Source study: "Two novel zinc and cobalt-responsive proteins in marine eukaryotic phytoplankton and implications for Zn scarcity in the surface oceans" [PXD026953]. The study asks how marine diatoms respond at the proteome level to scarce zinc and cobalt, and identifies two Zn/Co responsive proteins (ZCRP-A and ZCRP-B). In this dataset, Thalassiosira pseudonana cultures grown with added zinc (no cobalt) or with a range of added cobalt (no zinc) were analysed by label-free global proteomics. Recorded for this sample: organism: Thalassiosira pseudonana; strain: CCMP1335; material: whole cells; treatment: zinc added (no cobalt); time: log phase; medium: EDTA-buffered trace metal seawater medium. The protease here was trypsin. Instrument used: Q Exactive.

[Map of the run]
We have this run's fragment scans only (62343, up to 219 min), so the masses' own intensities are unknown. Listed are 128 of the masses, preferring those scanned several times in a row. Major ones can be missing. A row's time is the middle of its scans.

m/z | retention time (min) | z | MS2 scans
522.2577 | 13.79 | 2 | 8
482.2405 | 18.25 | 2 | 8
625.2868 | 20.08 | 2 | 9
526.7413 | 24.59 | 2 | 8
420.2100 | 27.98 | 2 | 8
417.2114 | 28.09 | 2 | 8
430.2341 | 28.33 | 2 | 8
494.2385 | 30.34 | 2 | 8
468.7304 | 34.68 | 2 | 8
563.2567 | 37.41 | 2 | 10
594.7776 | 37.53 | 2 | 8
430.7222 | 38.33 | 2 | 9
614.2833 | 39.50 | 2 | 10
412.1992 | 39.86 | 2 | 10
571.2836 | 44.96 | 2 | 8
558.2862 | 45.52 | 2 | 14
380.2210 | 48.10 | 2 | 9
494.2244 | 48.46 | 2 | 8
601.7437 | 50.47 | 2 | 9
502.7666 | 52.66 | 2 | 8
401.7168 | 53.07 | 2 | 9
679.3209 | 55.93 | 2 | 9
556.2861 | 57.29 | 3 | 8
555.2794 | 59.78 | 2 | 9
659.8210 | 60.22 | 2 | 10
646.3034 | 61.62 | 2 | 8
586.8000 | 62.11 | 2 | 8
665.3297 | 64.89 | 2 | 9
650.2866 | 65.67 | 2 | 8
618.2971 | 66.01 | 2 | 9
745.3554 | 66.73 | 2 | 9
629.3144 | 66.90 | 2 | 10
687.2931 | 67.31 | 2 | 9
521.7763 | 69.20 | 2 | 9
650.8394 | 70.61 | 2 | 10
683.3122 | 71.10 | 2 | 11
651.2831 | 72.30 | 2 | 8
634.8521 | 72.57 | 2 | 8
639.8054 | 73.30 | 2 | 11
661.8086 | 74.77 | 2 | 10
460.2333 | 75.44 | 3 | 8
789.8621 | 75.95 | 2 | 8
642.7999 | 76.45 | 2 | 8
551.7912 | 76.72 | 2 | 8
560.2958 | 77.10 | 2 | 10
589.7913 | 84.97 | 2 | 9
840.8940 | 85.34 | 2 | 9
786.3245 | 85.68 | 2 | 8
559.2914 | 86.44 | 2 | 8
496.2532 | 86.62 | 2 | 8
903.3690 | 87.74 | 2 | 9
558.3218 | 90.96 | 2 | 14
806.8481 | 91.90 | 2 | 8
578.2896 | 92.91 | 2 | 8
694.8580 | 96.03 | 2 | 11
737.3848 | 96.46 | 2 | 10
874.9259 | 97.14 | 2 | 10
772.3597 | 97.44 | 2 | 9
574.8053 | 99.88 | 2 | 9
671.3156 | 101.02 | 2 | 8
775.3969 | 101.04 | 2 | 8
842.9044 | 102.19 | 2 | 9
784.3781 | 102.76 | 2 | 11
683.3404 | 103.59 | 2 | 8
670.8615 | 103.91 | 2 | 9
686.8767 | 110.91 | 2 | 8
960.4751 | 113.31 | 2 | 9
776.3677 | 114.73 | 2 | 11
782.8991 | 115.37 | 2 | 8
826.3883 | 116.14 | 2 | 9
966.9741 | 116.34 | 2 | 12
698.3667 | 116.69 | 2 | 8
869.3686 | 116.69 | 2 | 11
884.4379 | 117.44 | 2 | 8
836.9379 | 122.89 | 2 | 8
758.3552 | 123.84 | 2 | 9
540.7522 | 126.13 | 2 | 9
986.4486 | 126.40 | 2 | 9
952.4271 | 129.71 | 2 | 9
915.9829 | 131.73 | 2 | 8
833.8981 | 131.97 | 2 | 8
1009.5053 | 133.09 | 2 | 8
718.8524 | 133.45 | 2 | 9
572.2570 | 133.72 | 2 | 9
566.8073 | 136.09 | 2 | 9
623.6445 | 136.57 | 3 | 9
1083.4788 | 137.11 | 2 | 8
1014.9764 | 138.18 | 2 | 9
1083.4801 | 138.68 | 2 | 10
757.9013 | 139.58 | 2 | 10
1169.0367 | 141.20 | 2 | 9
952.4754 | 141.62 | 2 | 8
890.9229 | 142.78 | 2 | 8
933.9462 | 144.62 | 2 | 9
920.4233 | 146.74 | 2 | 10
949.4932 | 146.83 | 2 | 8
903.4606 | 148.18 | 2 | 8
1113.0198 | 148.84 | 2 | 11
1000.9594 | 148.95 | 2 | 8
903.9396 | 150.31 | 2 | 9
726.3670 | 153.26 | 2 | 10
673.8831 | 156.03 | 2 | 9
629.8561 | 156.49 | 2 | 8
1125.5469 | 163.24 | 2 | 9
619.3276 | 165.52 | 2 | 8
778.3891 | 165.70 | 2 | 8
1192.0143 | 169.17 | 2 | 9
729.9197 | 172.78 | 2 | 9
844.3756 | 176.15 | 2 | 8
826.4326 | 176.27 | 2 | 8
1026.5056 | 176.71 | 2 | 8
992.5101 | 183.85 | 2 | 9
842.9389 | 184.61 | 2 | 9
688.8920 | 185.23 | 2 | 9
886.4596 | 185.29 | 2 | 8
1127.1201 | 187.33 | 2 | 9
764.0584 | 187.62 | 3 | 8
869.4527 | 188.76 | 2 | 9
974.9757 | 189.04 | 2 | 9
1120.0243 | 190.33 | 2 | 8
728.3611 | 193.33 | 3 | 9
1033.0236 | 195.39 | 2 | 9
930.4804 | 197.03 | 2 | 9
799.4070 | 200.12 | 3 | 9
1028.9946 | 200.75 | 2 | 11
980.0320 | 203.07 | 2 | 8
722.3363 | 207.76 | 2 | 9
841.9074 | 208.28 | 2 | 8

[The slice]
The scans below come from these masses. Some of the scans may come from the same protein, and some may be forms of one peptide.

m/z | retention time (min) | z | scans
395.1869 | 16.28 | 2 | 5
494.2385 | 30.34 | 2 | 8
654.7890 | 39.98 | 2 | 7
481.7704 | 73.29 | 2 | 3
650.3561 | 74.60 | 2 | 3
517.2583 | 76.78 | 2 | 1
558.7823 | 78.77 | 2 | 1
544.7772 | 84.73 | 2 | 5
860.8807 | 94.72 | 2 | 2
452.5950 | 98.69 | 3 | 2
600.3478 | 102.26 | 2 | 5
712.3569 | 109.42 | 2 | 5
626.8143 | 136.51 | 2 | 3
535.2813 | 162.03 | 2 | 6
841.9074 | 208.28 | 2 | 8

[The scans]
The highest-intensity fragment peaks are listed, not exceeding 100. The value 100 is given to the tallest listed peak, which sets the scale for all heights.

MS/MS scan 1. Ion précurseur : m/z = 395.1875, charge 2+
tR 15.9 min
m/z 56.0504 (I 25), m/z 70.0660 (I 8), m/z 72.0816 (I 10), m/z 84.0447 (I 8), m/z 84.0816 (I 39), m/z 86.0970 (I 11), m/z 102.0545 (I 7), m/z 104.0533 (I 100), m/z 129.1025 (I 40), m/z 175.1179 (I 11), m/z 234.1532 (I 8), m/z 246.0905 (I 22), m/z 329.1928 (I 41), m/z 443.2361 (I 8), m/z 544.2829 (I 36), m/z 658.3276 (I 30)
Interpreted peaks: 175.12 y1; 329.19 y3; 443.24 y4; 544.28 y5; 658.33 y6; 246.09 b2; 70.07 imm. P; 104.05 imm. M
Match: MNTNPGR [0.99]

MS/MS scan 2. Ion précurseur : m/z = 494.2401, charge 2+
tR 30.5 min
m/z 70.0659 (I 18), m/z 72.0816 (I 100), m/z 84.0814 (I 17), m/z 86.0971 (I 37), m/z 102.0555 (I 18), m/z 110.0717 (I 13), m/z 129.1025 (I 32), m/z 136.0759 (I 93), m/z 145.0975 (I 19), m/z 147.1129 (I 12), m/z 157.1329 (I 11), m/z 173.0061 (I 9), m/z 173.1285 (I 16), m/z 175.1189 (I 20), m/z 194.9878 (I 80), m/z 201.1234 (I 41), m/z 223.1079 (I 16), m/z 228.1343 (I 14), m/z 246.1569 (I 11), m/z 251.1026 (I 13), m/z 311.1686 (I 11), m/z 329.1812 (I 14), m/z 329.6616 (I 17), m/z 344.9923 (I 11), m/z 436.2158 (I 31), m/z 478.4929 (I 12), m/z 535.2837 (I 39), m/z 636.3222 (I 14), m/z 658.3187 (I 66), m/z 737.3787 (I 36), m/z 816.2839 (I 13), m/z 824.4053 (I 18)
Interpreted peaks: 175.12 y1; 436.22 y4; 535.28 y5; 737.38 y7; 824.41 y8; 251.10 b2; 223.11 a2; 173.13 internal TV-CO; 201.12 internal TV; 72.08 imm. V; 136.08 imm. Y
Match: YSTTVSSSR [0.95]

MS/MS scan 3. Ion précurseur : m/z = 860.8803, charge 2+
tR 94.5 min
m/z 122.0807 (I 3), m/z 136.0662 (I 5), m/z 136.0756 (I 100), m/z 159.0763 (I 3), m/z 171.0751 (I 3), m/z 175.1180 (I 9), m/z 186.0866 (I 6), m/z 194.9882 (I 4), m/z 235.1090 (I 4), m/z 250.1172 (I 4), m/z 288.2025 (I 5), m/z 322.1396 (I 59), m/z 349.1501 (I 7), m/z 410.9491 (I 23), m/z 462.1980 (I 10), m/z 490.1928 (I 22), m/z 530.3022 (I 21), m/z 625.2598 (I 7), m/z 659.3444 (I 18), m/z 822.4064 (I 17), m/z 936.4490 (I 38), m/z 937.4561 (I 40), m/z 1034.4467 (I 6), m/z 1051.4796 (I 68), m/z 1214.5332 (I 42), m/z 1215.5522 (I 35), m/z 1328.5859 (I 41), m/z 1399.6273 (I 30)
Interpreted peaks: 175.12 y1; 288.20 y2; 530.30 y4; 659.34 y5; 822.41 y6; 936.45 y7; 1051.48 y8; 1214.53 y9; 1328.59 y10; 1399.63 y11; 159.08 b2; 322.14 b3; 1034.45 y8-NH3; 490.19 b5-NH3; 186.09 internal AN; 235.11 internal YA; 349.15 internal YAN; 136.08 imm. Y; 937.46 y7+i
Match: TGYANYDNYENQIR [0.99]

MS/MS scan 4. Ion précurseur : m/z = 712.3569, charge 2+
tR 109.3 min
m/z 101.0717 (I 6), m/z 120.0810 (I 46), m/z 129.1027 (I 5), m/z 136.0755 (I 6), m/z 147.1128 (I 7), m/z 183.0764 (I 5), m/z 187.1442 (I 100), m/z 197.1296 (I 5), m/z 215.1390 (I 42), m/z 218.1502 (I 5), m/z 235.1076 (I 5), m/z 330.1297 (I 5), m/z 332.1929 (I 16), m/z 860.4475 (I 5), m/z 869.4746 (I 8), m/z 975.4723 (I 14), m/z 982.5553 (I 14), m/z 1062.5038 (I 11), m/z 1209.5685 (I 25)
Interpreted peaks: 147.11 y1; 218.15 y2; 332.19 y3; 860.45 y8; 975.47 y9; 1062.50 y10; 1209.57 y11; 215.14 b2; 129.10 y1-H2O; 197.13 b2-H2O; 187.14 a2; 235.11 internal FS; 120.08 imm. F
Match: TLFSDSDVNINAK [0.99]

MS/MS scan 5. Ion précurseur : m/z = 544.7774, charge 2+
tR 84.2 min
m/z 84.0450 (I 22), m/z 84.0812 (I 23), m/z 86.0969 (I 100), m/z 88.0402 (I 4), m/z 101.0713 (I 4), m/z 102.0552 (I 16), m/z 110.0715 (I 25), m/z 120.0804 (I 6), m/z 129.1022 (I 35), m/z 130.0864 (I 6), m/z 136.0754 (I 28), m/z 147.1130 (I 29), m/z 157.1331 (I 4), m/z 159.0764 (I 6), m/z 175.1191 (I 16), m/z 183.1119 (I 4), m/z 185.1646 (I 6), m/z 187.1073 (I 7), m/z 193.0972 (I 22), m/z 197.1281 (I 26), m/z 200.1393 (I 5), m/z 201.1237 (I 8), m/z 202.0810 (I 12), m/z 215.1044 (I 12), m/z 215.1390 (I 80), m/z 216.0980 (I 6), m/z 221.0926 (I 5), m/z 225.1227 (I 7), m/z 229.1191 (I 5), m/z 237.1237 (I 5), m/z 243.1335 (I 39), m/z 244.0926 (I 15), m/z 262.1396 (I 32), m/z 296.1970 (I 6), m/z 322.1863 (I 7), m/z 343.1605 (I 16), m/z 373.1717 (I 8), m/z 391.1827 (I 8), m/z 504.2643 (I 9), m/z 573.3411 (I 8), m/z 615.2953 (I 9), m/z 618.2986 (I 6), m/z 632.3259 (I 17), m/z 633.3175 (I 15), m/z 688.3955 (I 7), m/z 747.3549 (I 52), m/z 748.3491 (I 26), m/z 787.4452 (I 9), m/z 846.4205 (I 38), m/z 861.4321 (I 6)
Interpreted peaks: 147.11 y1; 262.14 y2; 391.18 y3; 504.26 y4; 632.33 y5; 747.35 y6; 846.42 y7; 243.13 b2; 129.10 y1-H2O; 130.09 y1-NH3; 373.17 y3-H2O; 615.30 y5-NH3; 225.12 b2-H2O; 102.06 a1; 215.14 a2; 187.11 internal VD-CO; 215.10 internal VD; 216.10 internal DQ-CO; 244.09 internal DQ; 343.16 internal VDQ; 84.05 imm. E-H2O; 84.08 imm. K-NH3; 86.10 imm. L/I; 88.04 imm. D; 101.07 imm. Q
Match: ELVDQLEDK [0.99]

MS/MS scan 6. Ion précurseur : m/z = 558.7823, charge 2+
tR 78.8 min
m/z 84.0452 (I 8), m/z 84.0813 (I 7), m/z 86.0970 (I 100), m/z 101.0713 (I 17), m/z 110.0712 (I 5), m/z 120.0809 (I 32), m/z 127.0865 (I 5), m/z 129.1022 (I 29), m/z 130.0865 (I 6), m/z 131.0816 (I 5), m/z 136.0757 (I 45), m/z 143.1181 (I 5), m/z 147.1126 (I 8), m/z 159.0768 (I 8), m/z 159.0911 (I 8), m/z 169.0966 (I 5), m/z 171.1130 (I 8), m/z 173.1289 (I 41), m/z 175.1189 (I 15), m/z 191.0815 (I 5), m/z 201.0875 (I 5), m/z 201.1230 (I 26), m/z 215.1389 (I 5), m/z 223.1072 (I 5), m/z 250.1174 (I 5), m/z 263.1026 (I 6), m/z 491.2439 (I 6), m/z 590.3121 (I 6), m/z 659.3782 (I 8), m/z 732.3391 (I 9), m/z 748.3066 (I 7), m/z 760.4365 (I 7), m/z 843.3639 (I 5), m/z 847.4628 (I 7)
Interpreted peaks: 147.11 y1; 491.24 y5; 590.31 y6; 201.12 b2; 129.10 y1-H2O; 130.09 y1-NH3; 173.13 a2; 84.08 imm. K-NH3; 86.10 imm. L/I; 136.08 imm. Y
Match: SIYYVTADGK [0.90]

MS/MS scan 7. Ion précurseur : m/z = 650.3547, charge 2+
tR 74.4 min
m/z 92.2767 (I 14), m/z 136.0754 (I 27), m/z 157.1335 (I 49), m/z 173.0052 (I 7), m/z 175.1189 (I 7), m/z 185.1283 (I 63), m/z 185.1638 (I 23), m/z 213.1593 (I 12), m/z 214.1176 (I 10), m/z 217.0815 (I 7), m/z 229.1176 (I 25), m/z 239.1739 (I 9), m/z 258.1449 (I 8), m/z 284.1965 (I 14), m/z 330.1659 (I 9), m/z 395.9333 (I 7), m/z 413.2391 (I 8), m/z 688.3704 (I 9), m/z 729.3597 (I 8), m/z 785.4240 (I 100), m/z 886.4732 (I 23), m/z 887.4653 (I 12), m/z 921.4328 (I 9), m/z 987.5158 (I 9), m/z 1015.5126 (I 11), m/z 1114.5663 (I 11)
Interpreted peaks: no ion series assigned
Match: not identified

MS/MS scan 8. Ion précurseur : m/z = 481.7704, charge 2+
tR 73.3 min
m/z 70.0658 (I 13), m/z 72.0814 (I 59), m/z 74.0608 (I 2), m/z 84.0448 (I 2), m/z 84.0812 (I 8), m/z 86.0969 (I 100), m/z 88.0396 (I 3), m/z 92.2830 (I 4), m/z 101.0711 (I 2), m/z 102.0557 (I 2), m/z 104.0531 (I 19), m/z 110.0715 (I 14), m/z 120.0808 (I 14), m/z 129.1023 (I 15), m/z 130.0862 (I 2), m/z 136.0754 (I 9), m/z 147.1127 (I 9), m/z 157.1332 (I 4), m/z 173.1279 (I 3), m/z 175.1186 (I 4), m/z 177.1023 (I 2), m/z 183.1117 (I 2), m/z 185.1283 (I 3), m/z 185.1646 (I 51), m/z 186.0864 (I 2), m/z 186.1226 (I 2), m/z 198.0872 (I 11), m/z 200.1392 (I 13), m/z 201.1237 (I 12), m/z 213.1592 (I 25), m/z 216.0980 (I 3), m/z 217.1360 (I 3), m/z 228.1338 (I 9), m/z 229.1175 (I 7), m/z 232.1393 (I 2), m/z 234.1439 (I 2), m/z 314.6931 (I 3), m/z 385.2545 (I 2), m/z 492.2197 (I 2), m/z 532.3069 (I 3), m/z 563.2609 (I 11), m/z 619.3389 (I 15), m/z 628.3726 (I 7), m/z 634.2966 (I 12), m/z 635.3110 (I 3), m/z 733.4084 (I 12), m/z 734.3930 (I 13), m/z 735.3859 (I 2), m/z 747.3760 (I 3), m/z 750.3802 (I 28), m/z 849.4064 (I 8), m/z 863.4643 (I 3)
Interpreted peaks: 147.11 y1; 234.14 y2; 532.31 y5; 619.34 y6; 750.38 y7; 863.46 y8; 213.16 b2; 129.10 y1-H2O; 130.09 y1-NH3; 185.16 a2; 173.13 internal LS-CO; 183.11 internal LS-H2O; 186.09 internal AN; 200.14 internal NL-CO; 201.12 internal LS; 228.13 internal NL; 72.08 imm. V; 84.08 imm. K-NH3; 86.10 imm. L/I; 104.05 imm. M
Match: VLMSANLSK [0.99]

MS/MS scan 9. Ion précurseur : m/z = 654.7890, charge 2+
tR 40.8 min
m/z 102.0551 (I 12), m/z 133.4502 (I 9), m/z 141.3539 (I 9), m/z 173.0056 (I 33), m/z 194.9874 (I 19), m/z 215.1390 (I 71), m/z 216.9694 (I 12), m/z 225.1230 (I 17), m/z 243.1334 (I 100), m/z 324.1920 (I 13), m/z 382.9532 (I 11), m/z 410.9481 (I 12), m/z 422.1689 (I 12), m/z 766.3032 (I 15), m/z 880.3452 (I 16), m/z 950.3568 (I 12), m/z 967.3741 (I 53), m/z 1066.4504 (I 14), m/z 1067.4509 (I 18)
Interpreted peaks: 422.17 y3; 766.30 y7; 880.35 y8; 967.37 y9; 1066.45 y10; 243.13 b2; 950.36 y9-NH3; 225.12 b2-H2O; 324.19 b3-H2O; 102.06 a1; 215.14 a2; 1067.45 y10+i
Match: ELVSNSADAC[Carbamidomethyl]DK [0.90]

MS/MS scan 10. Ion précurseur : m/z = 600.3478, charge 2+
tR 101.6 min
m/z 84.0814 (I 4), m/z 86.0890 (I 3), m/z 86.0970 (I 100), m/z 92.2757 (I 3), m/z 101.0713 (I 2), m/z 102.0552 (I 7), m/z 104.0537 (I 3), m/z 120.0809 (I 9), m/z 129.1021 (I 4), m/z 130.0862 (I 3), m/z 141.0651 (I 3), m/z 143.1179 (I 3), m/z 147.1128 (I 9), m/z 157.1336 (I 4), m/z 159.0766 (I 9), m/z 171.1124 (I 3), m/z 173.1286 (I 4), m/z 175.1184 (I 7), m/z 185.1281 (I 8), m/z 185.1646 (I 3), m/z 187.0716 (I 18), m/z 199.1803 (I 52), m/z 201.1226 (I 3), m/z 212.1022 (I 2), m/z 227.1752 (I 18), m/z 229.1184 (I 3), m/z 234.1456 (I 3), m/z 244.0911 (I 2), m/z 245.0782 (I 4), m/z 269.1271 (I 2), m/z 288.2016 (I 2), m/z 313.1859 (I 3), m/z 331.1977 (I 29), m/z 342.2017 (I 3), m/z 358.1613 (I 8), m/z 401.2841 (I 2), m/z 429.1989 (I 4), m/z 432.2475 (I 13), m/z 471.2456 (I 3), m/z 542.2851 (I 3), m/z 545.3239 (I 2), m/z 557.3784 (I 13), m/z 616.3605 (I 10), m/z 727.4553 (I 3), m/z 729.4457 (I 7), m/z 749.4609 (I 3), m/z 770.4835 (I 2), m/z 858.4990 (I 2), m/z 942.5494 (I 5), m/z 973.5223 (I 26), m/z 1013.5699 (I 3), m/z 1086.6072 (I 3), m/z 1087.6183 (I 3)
Interpreted peaks: 147.11 y1; 234.15 y2; 331.20 y3; 432.25 y4; 545.32 y5; 616.36 y6; 729.45 y7; 858.50 y8; 973.52 y9; 1086.61 y10; 227.18 b2; 342.20 b3; 471.25 b4; 129.10 y1-H2O; 130.09 y1-NH3; 313.19 y3-H2O; 199.18 a2; 157.13 internal IA-CO; 185.13 internal IA; 201.12 internal ID-CO; 229.12 internal ID; 245.08 internal DE; 358.16 internal IDE; 429.20 internal DEIA; 84.08 imm. K-NH3; 86.10 imm. L/I; 102.06 imm. E; 1087.62 y10+i
Match: IIDEIAITPSK [0.99]

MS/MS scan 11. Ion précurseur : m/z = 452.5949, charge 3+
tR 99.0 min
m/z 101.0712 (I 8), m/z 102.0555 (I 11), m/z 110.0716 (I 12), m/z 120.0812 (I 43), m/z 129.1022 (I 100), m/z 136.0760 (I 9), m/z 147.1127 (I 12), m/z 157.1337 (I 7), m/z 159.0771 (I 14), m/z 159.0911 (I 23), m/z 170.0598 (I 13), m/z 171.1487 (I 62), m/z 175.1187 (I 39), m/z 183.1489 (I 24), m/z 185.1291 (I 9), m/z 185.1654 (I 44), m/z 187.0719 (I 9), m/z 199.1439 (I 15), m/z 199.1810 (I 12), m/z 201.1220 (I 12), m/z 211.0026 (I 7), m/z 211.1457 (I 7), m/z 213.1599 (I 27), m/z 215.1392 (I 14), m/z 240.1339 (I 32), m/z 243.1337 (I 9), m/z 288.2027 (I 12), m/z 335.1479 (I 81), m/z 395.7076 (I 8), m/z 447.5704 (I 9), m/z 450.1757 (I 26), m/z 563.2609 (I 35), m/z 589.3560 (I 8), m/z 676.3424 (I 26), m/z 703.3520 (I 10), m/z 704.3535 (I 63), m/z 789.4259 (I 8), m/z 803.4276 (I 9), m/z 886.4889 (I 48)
Interpreted peaks: 175.12 y1; 335.15 y2; 450.18 y3; 563.26 y4; 676.34 y5; 789.43 y6; 886.49 y7; 213.16 b2; 185.17 a2; 102.06 imm. E
Match: VLEKPILIDC[Carbamidomethyl]R [0.99]

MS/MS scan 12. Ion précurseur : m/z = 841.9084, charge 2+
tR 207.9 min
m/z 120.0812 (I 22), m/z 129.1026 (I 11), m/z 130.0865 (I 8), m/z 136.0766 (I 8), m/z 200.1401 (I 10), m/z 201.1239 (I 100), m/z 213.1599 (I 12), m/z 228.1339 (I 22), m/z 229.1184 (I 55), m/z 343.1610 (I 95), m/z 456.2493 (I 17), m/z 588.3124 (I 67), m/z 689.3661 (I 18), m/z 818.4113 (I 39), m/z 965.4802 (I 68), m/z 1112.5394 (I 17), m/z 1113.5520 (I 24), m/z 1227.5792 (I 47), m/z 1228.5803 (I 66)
Interpreted peaks: 588.31 y5; 689.37 y6; 818.41 y7; 965.48 y8; 1112.54 y9; 1227.58 y10; 229.12 b2; 343.16 b3; 456.25 b4; 129.10 y1-H2O; 130.09 y1-NH3; 201.12 a2; 200.14 internal LN-CO; 228.13 internal LN; 120.08 imm. F; 1228.58 y10+i
Match: DLNLDFFETPTGWK [0.99]

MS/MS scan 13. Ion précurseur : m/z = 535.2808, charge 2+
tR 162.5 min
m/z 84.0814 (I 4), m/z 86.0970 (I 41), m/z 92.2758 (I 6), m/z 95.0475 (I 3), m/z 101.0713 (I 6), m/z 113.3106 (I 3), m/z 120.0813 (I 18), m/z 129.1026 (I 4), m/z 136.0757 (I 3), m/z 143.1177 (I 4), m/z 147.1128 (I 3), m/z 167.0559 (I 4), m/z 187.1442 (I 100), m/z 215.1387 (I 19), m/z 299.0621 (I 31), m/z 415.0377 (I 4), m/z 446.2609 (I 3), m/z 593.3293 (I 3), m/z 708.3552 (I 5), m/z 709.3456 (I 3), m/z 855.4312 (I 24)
Interpreted peaks: 147.11 y1; 446.26 y4; 593.33 y5; 708.36 y6; 855.43 y7; 215.14 b2; 129.10 y1-H2O; 187.14 a2; 84.08 imm. K-NH3; 86.10 imm. L/I; 120.08 imm. F
Match: TIFDFDAIK [0.99]

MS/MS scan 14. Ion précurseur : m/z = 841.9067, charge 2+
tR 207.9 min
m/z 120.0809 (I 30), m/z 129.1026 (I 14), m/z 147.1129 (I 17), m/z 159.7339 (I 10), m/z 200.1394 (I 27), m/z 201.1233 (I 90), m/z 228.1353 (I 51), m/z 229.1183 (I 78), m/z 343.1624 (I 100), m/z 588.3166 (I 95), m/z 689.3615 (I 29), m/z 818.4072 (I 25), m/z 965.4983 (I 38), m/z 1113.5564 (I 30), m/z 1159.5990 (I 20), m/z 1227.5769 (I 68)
Same precursor as scan 12 and at about the same time. Shared peaks include that scan's b2, b3, y5, y6, y7 and y10.
Interpreted peaks: 147.11 y1; 588.32 y5; 689.36 y6; 818.41 y7; 1227.58 y10; 229.12 b2; 343.16 b3; 129.10 y1-H2O; 201.12 a2; 200.14 internal LN-CO; 228.14 internal LN; 120.08 imm. F
Match: DLNLDFFETPTGWK [0.99]

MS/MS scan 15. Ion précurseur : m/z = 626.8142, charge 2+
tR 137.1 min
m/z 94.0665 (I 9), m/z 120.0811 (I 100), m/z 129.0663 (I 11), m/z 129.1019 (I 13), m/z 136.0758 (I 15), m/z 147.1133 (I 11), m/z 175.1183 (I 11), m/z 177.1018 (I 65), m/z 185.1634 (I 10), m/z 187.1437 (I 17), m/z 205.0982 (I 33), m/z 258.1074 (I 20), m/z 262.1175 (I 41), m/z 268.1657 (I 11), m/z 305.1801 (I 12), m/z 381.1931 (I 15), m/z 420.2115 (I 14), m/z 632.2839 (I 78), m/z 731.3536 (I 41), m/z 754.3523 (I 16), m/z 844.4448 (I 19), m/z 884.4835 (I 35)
Interpreted peaks: 147.11 y1; 305.18 y3; 420.21 y4; 632.28 y6; 731.35 y7; 844.44 y8; 205.10 b2; 262.12 b3; 129.10 y1-H2O; 177.10 a2; 120.08 imm. F
Match: GFGFIVPDDGTK [0.99]

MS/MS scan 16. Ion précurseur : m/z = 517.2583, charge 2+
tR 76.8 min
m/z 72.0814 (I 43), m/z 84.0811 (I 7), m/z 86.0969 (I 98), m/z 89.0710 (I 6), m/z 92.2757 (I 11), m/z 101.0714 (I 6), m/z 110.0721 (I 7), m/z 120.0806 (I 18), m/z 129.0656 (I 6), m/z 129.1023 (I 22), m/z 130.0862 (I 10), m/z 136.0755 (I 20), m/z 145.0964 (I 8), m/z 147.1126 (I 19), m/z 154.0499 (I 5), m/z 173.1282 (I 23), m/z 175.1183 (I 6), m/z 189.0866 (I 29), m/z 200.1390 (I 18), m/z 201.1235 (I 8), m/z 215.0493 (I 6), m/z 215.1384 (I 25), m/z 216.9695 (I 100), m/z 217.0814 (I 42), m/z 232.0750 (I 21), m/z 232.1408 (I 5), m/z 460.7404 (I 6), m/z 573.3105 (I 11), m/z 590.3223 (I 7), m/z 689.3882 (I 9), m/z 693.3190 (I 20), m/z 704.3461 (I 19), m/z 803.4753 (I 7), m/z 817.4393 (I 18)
Interpreted peaks: 175.12 y1; 232.14 y2; 573.31 y5; 704.35 y6; 817.44 y7; 217.08 b2; 189.09 a2; 86.10 imm. L/I
Match: SELMNNLGR [0.99]

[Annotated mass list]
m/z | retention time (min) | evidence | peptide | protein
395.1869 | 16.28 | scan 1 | MNTNPGR | RL13A
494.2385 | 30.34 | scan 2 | YSTTVSSSR | RL26
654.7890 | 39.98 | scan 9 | ELVSNSADAC[Carbamidomethyl]DK | Heat shock protein (B8BY36)
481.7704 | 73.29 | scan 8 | VLMSANLSK | RL26
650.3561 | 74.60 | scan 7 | unlabelled | -
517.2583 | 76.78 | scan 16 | SELMNNLGR | Heat shock protein (B8BY36)
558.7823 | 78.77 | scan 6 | SIYYVTADGK | Heat shock protein (B8BY36)
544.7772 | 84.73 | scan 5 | ELVDQLEDK | RL13A
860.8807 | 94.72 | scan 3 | TGYANYDNYENQIR | Uncharacterized protein (B8CBQ8)
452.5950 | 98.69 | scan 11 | VLEKPILIDC[Carbamidomethyl]R | RL13A
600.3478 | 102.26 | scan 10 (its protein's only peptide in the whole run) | IIDEIAITPSK | 40S ribosomal protein S17 (B8LCF3) (rests on one peptide)
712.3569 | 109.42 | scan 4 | TLFSDSDVNINAK | TPI3
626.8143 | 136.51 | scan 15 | GFGFIVPDDGTK | Cold-shock DNA-binding domain-containing protein (B8C1Y0)
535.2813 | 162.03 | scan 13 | TIFDFDAIK | PGM2
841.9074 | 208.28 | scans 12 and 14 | DLNLDFFETPTGWK | PGM2

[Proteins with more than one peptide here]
- Scans 1, 5 and 11: 3 peptides of RL13A, ribosomal protein 13A 60S large ribosomal subunit (RL13A, B8C0R3, Thalassiosira pseudonana). These scans cover residues 2-12, 62-68 and 151-159 of its 201 residues.
- Scans 2 and 8: 2 peptides of 50S ribosomal protein L24, chloroplastic (RL26, B8C2Y2, Thalassiosira pseudonana). These scans cover residues 3-11 and 28-36 of its 136 residues.
- Scans 6, 9 and 16: 3 peptides of Heat shock protein (THAPSDRAFT_268500, B8BY36, Thalassiosira pseudonana). These scans cover residues 95-106, 152-160 and 520-529 of its 770 residues.
- Scans 12, 13 and 14: 2 peptides of phosphoglucomutase (alpha-D-glucose-1,6-bisphosphate-dependent) (PGM2, B8C140, Thalassiosira pseudonana). These scans cover residues 179-187 and 335-348 of its 557 residues.